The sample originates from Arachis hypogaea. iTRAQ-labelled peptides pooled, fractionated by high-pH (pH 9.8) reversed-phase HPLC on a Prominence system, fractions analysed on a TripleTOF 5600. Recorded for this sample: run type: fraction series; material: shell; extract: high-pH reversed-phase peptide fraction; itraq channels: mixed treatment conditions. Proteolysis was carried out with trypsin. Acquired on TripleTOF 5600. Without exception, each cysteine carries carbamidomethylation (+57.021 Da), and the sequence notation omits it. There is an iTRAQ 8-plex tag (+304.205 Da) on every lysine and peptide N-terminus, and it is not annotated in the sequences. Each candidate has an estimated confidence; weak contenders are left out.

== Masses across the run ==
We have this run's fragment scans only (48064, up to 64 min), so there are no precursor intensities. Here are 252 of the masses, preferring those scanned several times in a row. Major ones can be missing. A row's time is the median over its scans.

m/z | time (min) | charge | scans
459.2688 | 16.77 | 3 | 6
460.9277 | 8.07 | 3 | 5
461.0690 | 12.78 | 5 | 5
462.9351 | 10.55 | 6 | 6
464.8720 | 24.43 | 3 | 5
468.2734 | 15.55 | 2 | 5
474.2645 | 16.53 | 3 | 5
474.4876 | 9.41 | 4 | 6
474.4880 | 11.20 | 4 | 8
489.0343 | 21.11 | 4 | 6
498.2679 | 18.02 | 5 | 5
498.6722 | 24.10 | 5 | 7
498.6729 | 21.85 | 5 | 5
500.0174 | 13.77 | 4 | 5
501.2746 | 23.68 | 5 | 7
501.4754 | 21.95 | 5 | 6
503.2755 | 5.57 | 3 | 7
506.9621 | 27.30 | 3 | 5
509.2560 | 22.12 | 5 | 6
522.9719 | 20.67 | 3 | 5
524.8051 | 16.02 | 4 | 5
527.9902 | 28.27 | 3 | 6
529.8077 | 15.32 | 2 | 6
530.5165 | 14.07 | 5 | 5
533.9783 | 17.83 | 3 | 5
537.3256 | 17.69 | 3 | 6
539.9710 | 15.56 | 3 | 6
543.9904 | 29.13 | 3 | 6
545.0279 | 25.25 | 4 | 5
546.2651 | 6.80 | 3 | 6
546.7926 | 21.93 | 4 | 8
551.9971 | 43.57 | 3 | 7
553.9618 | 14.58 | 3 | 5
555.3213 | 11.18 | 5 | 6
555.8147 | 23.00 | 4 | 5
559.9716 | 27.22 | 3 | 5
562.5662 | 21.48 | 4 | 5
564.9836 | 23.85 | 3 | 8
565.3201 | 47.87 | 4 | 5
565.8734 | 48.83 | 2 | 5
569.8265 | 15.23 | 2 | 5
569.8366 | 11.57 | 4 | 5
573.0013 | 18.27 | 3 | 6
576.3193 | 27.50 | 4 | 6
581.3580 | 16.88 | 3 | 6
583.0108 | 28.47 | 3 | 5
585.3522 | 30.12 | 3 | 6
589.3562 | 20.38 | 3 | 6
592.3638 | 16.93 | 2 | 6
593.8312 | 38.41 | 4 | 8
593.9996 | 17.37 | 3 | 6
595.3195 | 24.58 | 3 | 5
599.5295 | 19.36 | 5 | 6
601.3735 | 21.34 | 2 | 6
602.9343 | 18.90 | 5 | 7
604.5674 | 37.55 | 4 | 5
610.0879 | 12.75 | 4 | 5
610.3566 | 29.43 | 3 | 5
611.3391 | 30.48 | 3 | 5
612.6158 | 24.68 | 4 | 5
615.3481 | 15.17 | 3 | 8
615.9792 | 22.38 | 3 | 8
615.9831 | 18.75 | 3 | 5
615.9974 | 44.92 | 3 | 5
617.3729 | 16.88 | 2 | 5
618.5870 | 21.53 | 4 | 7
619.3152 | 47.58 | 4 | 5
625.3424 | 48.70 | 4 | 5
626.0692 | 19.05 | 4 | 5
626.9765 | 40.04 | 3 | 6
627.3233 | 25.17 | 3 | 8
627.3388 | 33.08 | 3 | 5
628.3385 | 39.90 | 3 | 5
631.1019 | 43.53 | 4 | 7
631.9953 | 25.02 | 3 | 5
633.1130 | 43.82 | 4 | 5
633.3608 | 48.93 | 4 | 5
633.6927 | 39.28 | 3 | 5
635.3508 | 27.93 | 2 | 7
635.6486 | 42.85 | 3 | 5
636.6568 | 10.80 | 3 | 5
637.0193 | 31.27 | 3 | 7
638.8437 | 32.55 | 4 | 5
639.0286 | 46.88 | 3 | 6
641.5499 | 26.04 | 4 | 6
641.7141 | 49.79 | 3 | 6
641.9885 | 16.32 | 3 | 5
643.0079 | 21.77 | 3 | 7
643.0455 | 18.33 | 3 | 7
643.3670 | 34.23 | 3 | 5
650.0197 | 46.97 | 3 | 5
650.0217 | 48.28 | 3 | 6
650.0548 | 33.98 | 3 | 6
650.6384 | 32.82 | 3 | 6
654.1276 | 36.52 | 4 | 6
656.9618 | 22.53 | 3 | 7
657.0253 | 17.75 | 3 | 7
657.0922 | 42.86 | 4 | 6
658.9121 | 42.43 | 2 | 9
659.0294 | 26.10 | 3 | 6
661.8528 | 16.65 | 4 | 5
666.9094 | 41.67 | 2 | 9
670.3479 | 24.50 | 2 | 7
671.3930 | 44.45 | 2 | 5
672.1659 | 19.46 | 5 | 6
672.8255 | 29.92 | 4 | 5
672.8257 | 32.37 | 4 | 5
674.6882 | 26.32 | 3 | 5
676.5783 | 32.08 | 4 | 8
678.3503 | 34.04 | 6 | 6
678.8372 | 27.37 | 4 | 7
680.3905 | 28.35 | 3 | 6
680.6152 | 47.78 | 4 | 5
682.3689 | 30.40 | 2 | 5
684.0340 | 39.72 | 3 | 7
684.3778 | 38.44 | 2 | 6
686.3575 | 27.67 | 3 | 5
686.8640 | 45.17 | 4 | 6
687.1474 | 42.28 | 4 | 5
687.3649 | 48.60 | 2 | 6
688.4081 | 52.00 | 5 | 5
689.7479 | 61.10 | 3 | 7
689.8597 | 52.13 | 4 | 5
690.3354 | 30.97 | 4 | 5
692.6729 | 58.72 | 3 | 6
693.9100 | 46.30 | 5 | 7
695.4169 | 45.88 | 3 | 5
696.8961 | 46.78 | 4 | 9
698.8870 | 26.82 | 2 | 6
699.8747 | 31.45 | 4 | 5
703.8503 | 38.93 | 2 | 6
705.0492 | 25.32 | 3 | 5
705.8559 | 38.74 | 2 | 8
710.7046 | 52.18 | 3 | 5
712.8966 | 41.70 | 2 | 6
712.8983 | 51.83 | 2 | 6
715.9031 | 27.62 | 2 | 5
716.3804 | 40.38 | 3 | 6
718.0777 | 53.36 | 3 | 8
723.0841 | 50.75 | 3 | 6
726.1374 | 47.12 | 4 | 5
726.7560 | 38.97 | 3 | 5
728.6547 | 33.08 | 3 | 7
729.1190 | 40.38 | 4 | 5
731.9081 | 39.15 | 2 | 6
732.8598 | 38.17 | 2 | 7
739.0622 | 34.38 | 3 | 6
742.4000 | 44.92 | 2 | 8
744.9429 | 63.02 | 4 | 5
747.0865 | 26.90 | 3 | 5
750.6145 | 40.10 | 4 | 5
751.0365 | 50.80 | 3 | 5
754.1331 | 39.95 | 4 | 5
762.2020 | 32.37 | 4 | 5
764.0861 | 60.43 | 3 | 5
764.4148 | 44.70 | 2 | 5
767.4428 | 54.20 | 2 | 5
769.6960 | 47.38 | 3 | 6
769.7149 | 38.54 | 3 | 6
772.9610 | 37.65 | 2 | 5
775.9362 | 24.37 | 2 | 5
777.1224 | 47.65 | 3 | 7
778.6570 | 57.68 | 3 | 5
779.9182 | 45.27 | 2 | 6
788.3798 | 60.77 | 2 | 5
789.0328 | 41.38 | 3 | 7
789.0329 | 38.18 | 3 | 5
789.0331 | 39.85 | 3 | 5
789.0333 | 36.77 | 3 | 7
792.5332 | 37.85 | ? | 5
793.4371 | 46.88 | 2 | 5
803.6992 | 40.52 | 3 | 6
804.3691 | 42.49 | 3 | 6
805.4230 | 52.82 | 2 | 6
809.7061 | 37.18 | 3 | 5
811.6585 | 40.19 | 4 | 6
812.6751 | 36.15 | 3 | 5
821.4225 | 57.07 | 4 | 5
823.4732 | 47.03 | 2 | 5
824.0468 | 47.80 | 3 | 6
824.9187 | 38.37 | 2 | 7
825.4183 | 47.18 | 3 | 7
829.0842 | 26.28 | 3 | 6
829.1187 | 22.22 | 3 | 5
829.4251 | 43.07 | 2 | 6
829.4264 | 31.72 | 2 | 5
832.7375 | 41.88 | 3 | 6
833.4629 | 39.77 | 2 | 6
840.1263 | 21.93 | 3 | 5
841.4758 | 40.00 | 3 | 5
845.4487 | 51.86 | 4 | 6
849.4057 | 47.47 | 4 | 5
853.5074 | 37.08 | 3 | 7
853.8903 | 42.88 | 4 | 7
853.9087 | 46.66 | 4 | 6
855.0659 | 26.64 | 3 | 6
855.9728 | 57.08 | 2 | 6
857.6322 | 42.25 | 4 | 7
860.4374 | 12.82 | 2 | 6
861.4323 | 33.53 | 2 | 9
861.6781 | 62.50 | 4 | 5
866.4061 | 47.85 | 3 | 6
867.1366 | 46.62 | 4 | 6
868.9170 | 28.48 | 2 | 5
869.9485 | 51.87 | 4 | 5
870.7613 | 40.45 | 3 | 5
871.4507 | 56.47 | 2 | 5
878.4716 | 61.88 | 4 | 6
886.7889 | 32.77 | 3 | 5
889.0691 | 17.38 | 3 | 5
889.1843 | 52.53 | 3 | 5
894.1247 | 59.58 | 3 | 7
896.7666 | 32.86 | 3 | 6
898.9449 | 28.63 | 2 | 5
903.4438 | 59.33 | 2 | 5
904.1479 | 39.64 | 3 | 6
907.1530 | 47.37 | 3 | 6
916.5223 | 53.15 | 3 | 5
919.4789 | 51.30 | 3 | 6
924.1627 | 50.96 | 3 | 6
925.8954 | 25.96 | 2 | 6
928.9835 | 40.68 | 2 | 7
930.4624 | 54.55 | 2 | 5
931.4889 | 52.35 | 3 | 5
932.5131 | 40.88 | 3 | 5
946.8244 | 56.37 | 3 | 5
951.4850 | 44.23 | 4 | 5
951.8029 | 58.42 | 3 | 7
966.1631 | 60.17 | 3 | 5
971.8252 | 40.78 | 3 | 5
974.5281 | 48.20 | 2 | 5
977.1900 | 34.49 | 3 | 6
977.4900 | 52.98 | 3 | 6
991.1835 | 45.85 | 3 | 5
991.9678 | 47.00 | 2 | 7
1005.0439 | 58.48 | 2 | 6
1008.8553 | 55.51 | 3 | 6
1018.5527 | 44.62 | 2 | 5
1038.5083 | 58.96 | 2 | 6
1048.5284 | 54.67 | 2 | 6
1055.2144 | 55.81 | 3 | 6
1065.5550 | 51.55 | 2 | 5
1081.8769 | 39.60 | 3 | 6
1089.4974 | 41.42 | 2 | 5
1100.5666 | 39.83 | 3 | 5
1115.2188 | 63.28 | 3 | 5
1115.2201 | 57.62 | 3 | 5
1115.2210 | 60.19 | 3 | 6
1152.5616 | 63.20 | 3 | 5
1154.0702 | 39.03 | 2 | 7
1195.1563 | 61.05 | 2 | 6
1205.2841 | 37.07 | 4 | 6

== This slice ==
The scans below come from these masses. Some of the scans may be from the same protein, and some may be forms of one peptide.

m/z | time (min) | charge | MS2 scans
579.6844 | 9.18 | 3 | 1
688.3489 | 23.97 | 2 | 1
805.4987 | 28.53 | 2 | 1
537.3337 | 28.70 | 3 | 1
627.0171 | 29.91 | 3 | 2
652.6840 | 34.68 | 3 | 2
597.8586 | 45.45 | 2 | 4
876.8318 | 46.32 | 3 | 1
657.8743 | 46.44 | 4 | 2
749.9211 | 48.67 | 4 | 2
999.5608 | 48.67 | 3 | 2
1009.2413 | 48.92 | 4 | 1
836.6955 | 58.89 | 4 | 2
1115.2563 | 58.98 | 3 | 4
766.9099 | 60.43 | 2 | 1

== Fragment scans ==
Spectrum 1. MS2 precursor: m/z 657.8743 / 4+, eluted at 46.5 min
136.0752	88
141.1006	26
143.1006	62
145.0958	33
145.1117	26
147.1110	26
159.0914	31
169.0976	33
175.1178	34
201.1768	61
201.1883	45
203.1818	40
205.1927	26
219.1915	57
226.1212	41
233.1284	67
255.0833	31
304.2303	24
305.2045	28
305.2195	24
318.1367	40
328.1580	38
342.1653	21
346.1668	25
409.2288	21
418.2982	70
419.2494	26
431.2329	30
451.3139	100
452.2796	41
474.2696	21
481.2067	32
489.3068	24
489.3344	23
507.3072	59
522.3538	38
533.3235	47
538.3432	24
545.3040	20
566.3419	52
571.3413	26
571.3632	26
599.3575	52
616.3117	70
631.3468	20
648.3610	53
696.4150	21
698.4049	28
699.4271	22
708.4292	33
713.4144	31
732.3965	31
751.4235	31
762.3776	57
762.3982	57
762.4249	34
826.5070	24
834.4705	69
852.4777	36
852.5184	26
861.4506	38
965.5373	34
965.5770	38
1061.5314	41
Annotated peaks:
mz,ion
451.3139,y1
522.3538,y2
708.4292,y4
507.3072,b2
751.4235,b4
852.4777,b5
965.5770,b6
489.3068,b2-H2O
834.4705,b5-H2O
Putative peptide: TTPFTLIVAFPAGATQGEAK (highly likely)

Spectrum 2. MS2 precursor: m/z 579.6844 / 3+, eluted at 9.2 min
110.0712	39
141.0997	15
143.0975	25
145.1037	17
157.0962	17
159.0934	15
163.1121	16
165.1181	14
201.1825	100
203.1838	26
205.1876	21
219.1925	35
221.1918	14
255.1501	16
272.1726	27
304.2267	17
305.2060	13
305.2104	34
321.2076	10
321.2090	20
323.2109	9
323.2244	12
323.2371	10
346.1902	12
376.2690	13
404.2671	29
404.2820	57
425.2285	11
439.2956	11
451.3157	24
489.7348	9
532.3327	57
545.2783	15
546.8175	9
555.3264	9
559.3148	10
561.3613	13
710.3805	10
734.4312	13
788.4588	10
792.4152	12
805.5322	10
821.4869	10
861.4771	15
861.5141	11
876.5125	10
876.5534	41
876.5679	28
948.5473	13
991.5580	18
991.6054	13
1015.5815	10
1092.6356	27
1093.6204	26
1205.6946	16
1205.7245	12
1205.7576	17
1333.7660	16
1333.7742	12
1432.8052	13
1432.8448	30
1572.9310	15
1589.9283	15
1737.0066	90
Annotated peaks:
mz,ion
272.1726,y2
805.5322,y4
876.5534,y5
1092.6356,y7
546.8175,y7++
1205.7245,y8
1333.7742,y9
404.2820,b1
532.3327,b2
861.5141,b5
255.1501,y2-NH3
1015.5815,b7-H2O
Putative peptide: VQITDATKPR (almost certain)

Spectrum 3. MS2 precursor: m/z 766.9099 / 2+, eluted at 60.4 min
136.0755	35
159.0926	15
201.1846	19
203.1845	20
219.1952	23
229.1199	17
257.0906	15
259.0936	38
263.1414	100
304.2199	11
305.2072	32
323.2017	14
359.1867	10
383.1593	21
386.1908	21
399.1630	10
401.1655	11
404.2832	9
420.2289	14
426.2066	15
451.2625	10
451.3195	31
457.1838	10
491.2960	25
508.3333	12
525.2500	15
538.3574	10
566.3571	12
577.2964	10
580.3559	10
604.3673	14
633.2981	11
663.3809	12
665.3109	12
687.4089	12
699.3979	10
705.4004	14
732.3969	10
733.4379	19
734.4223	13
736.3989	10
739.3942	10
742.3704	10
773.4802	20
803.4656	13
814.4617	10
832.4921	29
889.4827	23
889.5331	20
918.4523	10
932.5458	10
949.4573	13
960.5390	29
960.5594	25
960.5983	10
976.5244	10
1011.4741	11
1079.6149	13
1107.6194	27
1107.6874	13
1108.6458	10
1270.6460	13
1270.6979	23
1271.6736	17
Annotated peaks:
mz,ion
263.1414,y2
426.2066,y3
491.2960,b1
832.4921,b4
960.5390,b6
1107.6194,b7
1270.6979,b8
136.0755,immonium Y
159.0926,immonium W
Putative peptide: WIEVGAFYPF (almost certain)

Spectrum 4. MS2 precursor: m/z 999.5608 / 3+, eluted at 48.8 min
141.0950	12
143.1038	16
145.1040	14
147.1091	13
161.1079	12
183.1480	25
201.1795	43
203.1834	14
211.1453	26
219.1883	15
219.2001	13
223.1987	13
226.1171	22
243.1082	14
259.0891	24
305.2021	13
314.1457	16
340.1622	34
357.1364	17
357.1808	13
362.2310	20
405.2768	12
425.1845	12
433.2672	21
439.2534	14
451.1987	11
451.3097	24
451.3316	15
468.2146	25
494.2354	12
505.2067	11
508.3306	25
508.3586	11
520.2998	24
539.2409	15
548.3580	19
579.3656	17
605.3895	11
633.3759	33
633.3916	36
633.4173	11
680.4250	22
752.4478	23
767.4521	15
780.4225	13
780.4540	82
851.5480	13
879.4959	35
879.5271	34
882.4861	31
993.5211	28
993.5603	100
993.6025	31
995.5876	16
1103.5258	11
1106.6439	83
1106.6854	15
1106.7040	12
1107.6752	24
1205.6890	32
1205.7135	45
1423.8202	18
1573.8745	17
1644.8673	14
Annotated peaks:
mz,ion
451.3097,y1
508.3306,y2
579.3656,y3
680.4250,y4
767.4521,y5
882.4861,y6
1205.7135,y9
1423.8202,y11
362.2310,b1
433.2672,b2
520.2998,b3
633.3916,b4
780.4540,b5
879.5271,b6
993.5603,b7
1106.6439,b8
1573.8745,b12
1644.8673,b13
405.2768,a2
605.3895,a4
226.1171,PQ internal
243.1082,QN internal
314.1457,NQA internal
340.1622,PQN internal
439.2534,PLID internal
468.2146,PQNQ internal
Putative peptide: GASLFVNLPQNQAFPLIDSTAGK (almost certain)

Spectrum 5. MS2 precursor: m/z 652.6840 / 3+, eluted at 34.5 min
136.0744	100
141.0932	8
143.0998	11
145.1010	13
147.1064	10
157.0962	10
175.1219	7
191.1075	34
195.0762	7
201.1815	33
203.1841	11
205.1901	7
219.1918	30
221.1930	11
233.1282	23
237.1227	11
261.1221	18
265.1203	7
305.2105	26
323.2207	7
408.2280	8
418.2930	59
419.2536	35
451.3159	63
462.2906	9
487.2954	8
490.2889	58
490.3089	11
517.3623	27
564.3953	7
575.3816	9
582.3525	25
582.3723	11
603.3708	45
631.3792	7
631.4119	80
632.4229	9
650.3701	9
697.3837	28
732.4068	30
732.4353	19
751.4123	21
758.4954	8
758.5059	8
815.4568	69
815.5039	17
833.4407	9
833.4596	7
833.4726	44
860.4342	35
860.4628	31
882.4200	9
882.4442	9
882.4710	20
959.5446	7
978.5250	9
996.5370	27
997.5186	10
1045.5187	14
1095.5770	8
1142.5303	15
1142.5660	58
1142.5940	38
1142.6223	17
Annotated peaks: nothing assigned
Putative peptide: unidentified

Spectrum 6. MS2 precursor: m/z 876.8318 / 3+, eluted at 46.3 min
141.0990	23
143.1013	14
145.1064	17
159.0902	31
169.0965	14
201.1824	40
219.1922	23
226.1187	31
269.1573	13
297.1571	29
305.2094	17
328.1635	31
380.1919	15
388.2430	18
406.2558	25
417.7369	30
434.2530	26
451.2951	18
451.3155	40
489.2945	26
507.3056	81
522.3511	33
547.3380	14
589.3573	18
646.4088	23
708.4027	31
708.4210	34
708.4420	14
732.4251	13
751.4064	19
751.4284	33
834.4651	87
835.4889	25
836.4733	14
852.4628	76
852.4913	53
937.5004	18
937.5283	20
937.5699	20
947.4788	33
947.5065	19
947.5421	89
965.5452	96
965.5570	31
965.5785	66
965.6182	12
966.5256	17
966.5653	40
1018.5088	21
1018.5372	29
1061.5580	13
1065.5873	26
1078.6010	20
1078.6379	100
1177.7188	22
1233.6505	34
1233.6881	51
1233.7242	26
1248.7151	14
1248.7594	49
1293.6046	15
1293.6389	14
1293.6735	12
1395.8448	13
Same neutral mass as scan 1, at another charge and at about the same time. Recurring here: scan 1's b2, b4, b5, b6, y1, y2 and y4.
Annotated peaks:
mz,ion
451.3155,y1
522.3511,y2
708.4210,y4
836.4733,y5
937.5283,y6
1065.5873,y8
1233.6881,y10
406.2558,b1
507.3056,b2
751.4284,b4
852.4628,b5
965.5570,b6
1078.6379,b7
1177.7188,b8
1248.7594,b9
1395.8448,b10
489.2945,b2-H2O
834.4651,b5-H2O
947.5421,b6-H2O
937.5699,a6
169.0965,PA internal
226.1187,PAG internal
297.1571,PAGA internal
305.2094,intact tag
Putative peptide: TTPFTLIVAFPAGATQGEAK (almost certain)

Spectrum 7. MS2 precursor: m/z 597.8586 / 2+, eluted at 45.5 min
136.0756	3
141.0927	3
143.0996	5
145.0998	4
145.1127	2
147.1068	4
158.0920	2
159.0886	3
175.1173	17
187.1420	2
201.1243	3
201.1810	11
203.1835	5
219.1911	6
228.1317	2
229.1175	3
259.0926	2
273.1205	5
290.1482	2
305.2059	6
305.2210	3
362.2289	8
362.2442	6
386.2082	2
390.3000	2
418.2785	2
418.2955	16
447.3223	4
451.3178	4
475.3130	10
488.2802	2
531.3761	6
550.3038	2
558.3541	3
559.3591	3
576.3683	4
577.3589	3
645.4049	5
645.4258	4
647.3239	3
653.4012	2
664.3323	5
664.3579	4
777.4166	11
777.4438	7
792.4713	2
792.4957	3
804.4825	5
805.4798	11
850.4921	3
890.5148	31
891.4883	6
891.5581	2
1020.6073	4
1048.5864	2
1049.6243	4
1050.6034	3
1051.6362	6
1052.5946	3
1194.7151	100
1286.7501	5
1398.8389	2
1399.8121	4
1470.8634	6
Annotated peaks:
mz,ion
175.1173,y1
290.1482,y2
550.3038,y4
664.3323,y5
777.4166,y6
418.2955,b1
531.3761,b2
645.4258,b3
792.4957,b4
1020.6073,b6
158.0920,y1-NH3
273.1205,y2-NH3
386.2082,y3-NH3
647.3239,y5-NH3
390.3000,a1
1194.7151,precursor
Putative peptide: LLNFLDR (highly likely); LLNFVER (less likely)
More than one peptide fits the precursor and some of the fragments.

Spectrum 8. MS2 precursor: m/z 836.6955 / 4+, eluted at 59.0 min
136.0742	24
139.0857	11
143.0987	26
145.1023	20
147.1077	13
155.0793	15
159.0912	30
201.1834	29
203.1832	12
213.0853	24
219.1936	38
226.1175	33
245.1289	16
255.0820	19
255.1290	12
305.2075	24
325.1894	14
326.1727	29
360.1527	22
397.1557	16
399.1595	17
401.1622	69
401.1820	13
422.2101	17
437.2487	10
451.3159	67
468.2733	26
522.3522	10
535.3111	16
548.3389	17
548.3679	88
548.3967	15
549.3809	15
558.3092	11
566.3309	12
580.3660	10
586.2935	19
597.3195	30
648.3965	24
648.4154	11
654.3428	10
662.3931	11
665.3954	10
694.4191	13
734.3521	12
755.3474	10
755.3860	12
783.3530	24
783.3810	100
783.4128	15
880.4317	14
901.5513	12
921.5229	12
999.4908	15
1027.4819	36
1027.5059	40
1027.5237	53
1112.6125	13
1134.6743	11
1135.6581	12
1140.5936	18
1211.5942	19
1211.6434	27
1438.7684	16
Annotated peaks:
mz,ion
451.3159,y1
548.3679,y2
468.2733,b1
597.3195,b2
654.3428,b3
783.3810,b4
880.4317,b5
1027.5059,b6
1140.5936,b7
1211.6434,b8
1438.7684,b10
755.3860,a4
226.1175,PGA internal
325.1894,LNP internal
136.0742,immonium Y
159.0912,immonium W
Putative peptide: YEGEPFLAQVWPGAVNFPDFLNPK (highly likely)

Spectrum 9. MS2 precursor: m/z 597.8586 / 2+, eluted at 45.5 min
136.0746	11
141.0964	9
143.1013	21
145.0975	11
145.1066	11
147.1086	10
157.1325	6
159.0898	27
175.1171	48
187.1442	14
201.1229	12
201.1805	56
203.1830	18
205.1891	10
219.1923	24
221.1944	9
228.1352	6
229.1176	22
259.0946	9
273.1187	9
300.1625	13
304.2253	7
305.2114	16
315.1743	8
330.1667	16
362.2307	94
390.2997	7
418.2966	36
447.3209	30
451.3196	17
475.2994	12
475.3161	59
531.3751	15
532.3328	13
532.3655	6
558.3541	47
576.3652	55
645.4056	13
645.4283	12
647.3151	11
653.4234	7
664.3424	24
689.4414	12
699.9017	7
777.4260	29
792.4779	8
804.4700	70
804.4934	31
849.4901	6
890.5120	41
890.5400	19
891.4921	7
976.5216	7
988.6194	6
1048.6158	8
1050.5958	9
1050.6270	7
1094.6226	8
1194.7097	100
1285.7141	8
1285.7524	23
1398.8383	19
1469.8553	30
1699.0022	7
Same precursor as scan 7 and at about the same time. The peaks in common include scan 7's b1, b2, b3, b4, y1, y5 and y6.
Annotated peaks:
mz,ion
175.1171,y1
664.3424,y5
777.4260,y6
418.2966,b1
531.3751,b2
645.4283,b3
792.4779,b4
273.1187,y2-NH3
647.3151,y5-NH3
390.2997,a1
1194.7097,precursor
305.2114,intact tag
Putative peptide: LLNFLDR (about even)

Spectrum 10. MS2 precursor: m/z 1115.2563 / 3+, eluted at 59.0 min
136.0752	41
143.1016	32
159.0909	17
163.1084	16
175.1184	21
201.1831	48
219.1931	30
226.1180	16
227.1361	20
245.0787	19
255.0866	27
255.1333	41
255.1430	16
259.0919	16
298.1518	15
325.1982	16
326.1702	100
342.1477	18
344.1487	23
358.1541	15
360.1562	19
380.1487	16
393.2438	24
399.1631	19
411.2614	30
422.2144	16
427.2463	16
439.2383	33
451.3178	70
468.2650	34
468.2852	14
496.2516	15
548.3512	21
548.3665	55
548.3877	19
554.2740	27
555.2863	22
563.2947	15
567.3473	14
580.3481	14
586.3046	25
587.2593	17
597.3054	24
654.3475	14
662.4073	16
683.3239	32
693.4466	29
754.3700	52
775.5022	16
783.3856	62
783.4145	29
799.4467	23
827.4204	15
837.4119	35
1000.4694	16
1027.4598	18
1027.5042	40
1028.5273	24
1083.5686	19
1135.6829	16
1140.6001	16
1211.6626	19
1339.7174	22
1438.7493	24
The same neutral mass as scan 8, in a different charge state and at about the same time. Recurring here: scan 8's b1, b3, b4, b6, b7, b10, y1 and y2.
Annotated peaks:
mz,ion
451.3178,y1
548.3665,y2
662.4073,y3
775.5022,y4
468.2852,b1
654.3475,b3
783.3856,b4
1027.5042,b6
1140.6001,b7
1438.7493,b10
226.1180,PGA internal
360.1562,FPD internal
136.0752,immonium Y
159.0909,immonium W
Putative peptide: YEGEPFLAQVWPGAVNFPDFLNPK (highly likely)

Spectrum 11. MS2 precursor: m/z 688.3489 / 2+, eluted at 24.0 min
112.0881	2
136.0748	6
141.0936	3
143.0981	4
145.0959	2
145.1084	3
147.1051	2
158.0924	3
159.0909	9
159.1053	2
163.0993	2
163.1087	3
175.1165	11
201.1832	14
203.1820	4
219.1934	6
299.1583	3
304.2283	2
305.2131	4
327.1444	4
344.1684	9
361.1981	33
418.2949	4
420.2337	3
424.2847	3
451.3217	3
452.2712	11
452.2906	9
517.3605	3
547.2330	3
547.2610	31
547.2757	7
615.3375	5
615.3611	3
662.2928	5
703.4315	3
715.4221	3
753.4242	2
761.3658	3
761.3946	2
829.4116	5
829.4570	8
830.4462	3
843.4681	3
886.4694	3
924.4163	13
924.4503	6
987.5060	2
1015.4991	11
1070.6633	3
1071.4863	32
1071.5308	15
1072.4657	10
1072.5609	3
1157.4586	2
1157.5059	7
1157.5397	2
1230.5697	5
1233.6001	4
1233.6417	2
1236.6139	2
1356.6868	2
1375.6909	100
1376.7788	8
Annotated peaks:
mz,ion
175.1165,y1
361.1981,y2
547.2610,y4
662.2928,y5
761.3658,y6
924.4163,y7
615.3375,b2
886.4694,b5
1015.4991,b6
158.0924,y1-NH3
344.1684,y2-NH3
424.2847,a1
987.5060,a6
1375.6909,precursor
112.0881,immonium R-NH3
136.0748,immonium Y
159.0909,immonium W
305.2131,intact tag
Putative peptide: FYVDGEWR (almost certain)

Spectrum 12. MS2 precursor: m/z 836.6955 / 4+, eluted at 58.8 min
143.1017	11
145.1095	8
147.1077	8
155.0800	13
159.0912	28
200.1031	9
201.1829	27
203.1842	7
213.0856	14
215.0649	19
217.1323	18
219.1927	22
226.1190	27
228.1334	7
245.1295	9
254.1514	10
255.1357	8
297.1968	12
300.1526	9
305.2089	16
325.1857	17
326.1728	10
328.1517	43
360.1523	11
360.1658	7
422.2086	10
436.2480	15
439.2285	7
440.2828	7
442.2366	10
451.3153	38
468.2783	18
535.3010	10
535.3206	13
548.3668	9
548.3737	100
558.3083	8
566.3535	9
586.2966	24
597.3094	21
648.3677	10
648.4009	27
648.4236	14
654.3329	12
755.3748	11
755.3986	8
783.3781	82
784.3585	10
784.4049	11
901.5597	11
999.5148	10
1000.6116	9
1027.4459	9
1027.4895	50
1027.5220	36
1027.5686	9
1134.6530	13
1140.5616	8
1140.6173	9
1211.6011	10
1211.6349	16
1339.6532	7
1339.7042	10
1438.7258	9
Same precursor as scan 8 and at about the same time. The peaks in common include that scan's b1, b2, b3, b4, b6, b8, y1 and y2.
Annotated peaks:
mz,ion
451.3153,y1
548.3737,y2
1134.6530,y7
468.2783,b1
597.3094,b2
654.3329,b3
783.3781,b4
1027.4895,b6
1140.5616,b7
1211.6349,b8
1339.7042,b9
1438.7258,b10
440.2828,a1
226.1190,PGA internal
228.1334,GAV internal
325.1857,LNP internal
360.1523,FPD internal
439.2285,PGAVN internal
586.2966,PGAVNF internal
159.0912,immonium W
305.2089,intact tag
Putative peptide: YEGEPFLAQVWPGAVNFPDFLNPK (highly likely)

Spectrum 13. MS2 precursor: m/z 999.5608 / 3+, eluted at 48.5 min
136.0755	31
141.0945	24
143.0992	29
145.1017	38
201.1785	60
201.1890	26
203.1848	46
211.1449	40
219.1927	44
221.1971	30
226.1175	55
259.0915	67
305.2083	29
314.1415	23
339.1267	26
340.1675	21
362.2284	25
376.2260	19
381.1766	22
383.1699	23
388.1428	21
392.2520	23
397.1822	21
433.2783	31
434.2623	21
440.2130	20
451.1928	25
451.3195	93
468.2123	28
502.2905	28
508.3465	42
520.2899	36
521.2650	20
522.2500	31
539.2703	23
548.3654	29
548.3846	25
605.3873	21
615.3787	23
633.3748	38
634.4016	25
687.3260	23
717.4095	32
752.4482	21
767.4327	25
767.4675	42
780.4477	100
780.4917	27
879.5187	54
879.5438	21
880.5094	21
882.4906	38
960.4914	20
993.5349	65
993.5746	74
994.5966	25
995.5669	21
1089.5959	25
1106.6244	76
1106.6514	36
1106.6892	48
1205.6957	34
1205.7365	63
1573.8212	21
Same precursor as scan 4 and at about the same time. Shared peaks include scan 4's b5, b6, b7, b8, y1, y5, y6 and y9.
Annotated peaks:
mz,ion
451.3195,y1
508.3465,y2
767.4675,y5
882.4906,y6
995.5669,y7
1205.6957,y9
362.2284,b1
433.2783,b2
633.3748,b4
780.4477,b5
879.5187,b6
993.5746,b7
1106.6514,b8
767.4327,y12-H2O++
993.5349,y16-H2O++
502.2905,b3-H2O
615.3787,b4-H2O
Putative peptide: GASLFVNLPQNQAFPLIDSTAGK (almost certain)

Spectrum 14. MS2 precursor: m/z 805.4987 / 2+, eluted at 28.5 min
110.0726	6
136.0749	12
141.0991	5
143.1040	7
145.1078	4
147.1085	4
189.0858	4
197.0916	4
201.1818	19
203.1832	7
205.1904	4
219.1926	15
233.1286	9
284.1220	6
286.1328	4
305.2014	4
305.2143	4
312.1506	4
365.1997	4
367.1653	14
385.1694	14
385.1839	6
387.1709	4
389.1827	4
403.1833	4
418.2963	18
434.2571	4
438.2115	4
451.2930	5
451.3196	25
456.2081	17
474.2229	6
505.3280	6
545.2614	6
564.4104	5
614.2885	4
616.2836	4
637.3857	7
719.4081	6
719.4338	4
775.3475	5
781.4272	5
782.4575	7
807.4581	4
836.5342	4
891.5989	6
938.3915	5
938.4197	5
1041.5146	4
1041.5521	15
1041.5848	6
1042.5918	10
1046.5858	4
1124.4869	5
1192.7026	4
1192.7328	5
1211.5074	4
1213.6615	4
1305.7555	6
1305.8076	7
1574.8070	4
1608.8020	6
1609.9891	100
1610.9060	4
Annotated peaks:
mz,ion
451.3196,y1
564.4104,y2
891.5989,y5
1192.7026,y8
418.2963,b1
505.3280,b2
719.4338,b4
1046.5858,b7
305.2143,intact tag
Putative peptide: ISVN[+0.9840]DLVIK (about even)

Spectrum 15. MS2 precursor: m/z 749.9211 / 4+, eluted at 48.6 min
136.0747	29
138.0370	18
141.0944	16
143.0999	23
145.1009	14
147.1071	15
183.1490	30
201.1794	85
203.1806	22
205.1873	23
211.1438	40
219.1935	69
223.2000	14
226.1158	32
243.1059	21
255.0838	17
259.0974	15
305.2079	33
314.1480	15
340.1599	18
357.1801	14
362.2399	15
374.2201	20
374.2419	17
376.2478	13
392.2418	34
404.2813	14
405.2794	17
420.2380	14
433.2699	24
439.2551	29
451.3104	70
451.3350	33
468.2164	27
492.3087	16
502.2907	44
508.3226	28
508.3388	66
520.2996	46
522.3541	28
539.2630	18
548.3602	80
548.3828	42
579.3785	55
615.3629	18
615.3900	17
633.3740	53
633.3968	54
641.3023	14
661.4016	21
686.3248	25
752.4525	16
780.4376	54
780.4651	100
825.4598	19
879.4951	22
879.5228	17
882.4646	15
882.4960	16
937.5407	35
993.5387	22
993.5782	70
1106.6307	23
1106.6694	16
The same neutral mass as scan 4, in a different charge state and at about the same time. Recurring here: that scan's b4, b5, b6, b7, y1, y2, y3 and y6.
Annotated peaks:
mz,ion
451.3104,y1
508.3388,y2
579.3785,y3
882.4960,y6
362.2399,b1
433.2699,b2
520.2996,b3
633.3968,b4
780.4651,b5
879.5228,b6
993.5782,b7
1106.6694,b8
993.5387,y16-H2O++
502.2907,b3-H2O
615.3900,b4-H2O
405.2794,a2
492.3087,a3
314.1480,NQA internal
439.2551,PLID internal
539.2630,PQNQA internal
Putative peptide: GASLFVNLPQNQAFPLIDSTAGK (almost certain)

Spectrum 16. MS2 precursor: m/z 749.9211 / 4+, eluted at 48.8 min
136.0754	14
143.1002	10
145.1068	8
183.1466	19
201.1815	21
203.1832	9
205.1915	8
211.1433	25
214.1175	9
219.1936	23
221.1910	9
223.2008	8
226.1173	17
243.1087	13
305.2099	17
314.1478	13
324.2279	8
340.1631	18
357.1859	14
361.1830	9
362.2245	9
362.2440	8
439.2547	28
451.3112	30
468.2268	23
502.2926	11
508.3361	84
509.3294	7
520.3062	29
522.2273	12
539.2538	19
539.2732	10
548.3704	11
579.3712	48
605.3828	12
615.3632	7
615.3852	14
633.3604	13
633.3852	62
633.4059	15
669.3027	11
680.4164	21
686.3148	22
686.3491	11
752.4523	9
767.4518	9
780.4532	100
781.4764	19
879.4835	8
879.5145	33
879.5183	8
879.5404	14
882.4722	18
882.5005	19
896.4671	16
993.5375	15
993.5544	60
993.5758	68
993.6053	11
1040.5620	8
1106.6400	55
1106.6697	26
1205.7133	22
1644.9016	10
Same precursor as scan 15 and at about the same time. Shared peaks include scan 15's b3, b4, b5, b6, b7, y1, y2 and y3.
Annotated peaks:
mz,ion
451.3112,y1
508.3361,y2
579.3712,y3
680.4164,y4
767.4518,y5
882.4722,y6
1205.7133,y9
520.3062,b3
633.3852,b4
780.4532,b5
879.5183,b6
993.5758,b7
1106.6400,b8
1644.9016,b13
993.5544,y16-H2O++
502.2926,b3-H2O
615.3852,b4-H2O
752.4523,a5
183.1466,LP-CO internal
211.1433,LP internal
214.1175,VN internal
226.1173,PQ internal
243.1087,QN internal
324.2279,PLI internal
361.1830,FVN internal
439.2547,PLID internal
539.2538,PQNQA internal
305.2099,intact tag
Putative peptide: GASLFVNLPQNQAFPLIDSTAGK (almost certain)

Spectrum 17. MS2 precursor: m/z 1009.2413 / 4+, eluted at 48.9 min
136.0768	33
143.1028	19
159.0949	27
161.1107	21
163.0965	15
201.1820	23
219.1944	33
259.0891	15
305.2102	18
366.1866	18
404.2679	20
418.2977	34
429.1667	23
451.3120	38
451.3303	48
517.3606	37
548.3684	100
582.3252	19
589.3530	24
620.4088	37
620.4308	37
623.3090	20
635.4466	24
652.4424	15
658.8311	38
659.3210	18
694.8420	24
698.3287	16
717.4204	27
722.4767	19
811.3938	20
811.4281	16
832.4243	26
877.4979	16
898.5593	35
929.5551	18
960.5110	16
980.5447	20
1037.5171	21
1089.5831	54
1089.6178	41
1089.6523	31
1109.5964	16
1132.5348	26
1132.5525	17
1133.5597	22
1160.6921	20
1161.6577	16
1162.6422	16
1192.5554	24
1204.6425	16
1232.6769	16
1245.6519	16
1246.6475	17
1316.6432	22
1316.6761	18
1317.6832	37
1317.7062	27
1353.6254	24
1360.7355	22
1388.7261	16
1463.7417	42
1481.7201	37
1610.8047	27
Annotated peaks:
mz,ion
451.3120,y1
722.4767,y4
589.3530,b3
980.5447,b6
1109.5964,b7
1353.6254,b9
1481.7201,b10
1089.5831,y17-H2O++
136.0768,immonium Y
Putative peptide: GNLYLDEDEQPEMQLGN[+0.9840]GYSTYVDFQATVK (about even); GNLYLDEDEQPEMQLGNGYSTYVDFQATVK picked at isotope +1 (less likely)
Deamidation and a 13C precursor both add about 1 Da.

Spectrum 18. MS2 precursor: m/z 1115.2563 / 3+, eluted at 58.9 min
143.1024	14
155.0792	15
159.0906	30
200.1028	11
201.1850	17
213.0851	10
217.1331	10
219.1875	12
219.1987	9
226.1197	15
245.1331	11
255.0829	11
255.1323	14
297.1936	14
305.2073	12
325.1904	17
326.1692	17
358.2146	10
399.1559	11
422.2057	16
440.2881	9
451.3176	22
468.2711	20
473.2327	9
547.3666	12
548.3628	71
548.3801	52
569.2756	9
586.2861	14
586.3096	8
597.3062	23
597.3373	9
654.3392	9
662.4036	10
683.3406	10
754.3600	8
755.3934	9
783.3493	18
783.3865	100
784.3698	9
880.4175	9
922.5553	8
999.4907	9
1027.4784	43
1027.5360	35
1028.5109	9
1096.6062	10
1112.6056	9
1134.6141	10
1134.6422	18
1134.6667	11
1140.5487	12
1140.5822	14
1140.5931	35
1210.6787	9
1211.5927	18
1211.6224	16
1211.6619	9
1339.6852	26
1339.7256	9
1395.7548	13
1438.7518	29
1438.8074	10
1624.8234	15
Same precursor as scan 10 and at about the same time. Shared peaks include scan 10's b3, b4, b7, b10, y1, y2 and y3.
Annotated peaks:
mz,ion
451.3176,y1
548.3628,y2
662.4036,y3
922.5553,y5
1134.6422,y7
1395.7548,y9
468.2711,b1
654.3392,b3
783.3865,b4
1140.5931,b7
1211.6224,b8
1339.6852,b9
1438.7518,b10
1624.8234,b11
440.2881,a1
226.1197,PGA internal
358.2146,PFL internal
159.0906,immonium W
Putative peptide: YEGEPFLAQVWPGAVNFPDFLNPK (almost certain)

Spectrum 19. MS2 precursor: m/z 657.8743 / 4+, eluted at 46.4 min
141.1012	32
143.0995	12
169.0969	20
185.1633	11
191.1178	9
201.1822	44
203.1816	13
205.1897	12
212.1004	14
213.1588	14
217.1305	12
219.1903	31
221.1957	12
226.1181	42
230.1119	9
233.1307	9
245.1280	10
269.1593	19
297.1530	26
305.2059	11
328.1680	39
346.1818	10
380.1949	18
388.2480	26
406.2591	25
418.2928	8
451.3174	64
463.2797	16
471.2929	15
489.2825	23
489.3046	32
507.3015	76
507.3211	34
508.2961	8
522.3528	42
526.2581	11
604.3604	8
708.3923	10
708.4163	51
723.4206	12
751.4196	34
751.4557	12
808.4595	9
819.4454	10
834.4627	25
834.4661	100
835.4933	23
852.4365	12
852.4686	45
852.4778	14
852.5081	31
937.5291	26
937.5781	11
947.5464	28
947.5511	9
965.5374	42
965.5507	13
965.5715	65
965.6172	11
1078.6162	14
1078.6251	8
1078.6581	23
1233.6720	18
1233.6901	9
The same precursor as scan 1 and at about the same time. The peaks in common include scan 1's b2, b4, b5, y1, y2 and y4.
Annotated peaks:
mz,ion
451.3174,y1
522.3528,y2
708.4163,y4
937.5291,y6
1233.6720,y10
406.2591,b1
507.3015,b2
604.3604,b3
751.4196,b4
852.4778,b5
965.5507,b6
1078.6581,b7
819.4454,y5-NH3
489.3046,b2-H2O
834.4661,b5-H2O
947.5511,b6-H2O
212.1004,GAT-H2O internal
226.1181,PAG internal
230.1119,GAT internal
297.1530,PAGA internal
526.2581,PAGATQ internal
Putative peptide: TTPFTLIVAFPAGATQGEAK (almost certain)

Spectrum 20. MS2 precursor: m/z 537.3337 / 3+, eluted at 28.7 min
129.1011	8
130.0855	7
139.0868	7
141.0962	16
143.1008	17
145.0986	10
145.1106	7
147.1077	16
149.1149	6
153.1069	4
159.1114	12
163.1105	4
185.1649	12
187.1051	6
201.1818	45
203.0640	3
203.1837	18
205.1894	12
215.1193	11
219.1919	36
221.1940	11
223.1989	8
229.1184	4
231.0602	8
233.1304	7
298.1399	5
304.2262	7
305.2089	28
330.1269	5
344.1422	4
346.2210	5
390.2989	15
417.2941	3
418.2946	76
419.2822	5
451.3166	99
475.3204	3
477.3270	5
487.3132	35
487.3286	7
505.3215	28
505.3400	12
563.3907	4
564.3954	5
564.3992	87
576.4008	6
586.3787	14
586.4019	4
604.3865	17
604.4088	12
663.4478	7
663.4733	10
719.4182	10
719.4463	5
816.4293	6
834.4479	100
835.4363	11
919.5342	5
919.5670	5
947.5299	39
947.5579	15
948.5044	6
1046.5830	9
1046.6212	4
Annotated peaks:
mz,ion
451.3166,y1
564.3992,y2
663.4733,y3
418.2946,b1
505.3215,b2
604.3865,b3
719.4182,b4
834.4479,b5
947.5299,b6
1046.5830,b7
487.3132,b2-H2O
586.3787,b3-H2O
816.4293,b5-H2O
390.2989,a1
477.3270,a2
576.4008,a3
919.5342,a6
159.1114,SV-CO internal
187.1051,SV internal
203.0640,N[+0.9840]D-CO internal
229.1184,DL internal
231.0602,N[+0.9840]D internal
330.1269,VN[+0.9840]D internal
344.1422,N[+0.9840]DL internal
305.2089,intact tag
Putative peptide: ISVN[+0.9840]DLVIK (almost certain)

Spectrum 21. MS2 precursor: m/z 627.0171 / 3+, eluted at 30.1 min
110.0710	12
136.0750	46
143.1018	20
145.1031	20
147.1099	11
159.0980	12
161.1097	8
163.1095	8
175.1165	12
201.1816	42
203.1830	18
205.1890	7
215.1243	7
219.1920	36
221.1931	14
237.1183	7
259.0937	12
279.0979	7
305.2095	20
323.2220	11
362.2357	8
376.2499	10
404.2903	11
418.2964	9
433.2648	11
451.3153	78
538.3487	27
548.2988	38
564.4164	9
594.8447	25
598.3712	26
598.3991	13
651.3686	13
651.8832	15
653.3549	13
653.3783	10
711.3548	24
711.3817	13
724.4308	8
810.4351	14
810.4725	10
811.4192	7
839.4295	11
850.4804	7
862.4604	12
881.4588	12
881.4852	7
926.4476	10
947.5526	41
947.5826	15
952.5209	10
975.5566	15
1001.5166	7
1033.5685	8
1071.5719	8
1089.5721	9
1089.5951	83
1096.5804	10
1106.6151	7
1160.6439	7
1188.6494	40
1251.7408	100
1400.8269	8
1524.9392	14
Annotated peaks:
mz,ion
451.3153,y1
376.2499,b1
433.2648,b2
548.2988,b3
711.3548,b4
810.4351,b5
881.4588,b6
952.5209,b7
136.0750,immonium Y
305.2095,intact tag
Putative peptide: AGDYVAATDIFK (almost certain)

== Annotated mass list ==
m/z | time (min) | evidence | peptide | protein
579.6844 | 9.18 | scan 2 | VQITDATKPR | Alpha-xylosidase (A0A444Z364)
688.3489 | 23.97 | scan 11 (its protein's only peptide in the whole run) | FYVDGEWR | CBS domain-containing protein (A0A445ELY7) (rests on one peptide)
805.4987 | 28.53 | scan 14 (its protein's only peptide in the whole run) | ISVN[+0.9840]DLVIK (only a guess) | Acetyltransferase component of pyruvate dehydrogenase complex (A0A444XGN0), if the peptide is right (rests on one peptide)
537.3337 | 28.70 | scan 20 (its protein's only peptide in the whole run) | ISVN[+0.9840]DLVIK | Acetyltransferase component of pyruvate dehydrogenase complex (A0A444XGN0) (rests on one peptide)
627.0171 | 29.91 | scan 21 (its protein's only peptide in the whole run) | AGDYVAATDIFK | Phagocyte signaling-impaired protein (A0A444YB92) (rests on one peptide)
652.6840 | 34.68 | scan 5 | not assigned | -
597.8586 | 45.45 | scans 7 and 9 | LLNFLDR | Alpha-xylosidase (A0A444Z364)
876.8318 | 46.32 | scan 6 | TTPFTLIVAFPAGATQGEAK | a variant or close relative of Alpha-xylosidase (A0A444Z364)
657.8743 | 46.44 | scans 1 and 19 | TTPFTLIVAFPAGATQGEAK | a variant or close relative of Alpha-xylosidase (A0A444Z364)
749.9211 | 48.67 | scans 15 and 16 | GASLFVNLPQNQAFPLIDSTAGK | a variant or close relative of Subtilisin-like protease (A0A445DCC1)
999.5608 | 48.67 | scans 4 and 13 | GASLFVNLPQNQAFPLIDSTAGK | a variant or close relative of Subtilisin-like protease (A0A445DCC1)
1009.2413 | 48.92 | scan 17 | GNLYLDEDEQPEMQLGN[+0.9840]GYSTYVDFQATVK (only a guess) | Alpha-xylosidase (A0A444Z364), if the peptide is right
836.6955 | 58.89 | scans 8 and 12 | YEGEPFLAQVWPGAVNFPDFLNPK | Alpha-xylosidase (A0A444Z364)
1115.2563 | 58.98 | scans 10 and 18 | YEGEPFLAQVWPGAVNFPDFLNPK | Alpha-xylosidase (A0A444Z364)
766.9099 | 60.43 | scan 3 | WIEVGAFYPF | Alpha-xylosidase (A0A444Z364)

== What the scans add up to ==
- Scans 1, 2, 3, 6, 7, 8, 10, 12, 18 and 19: 5 peptides of Alpha-xylosidase (Ahy_B05g076405, A0A444Z364) or of its close relatives. Scans 9 and 17 may belong here too.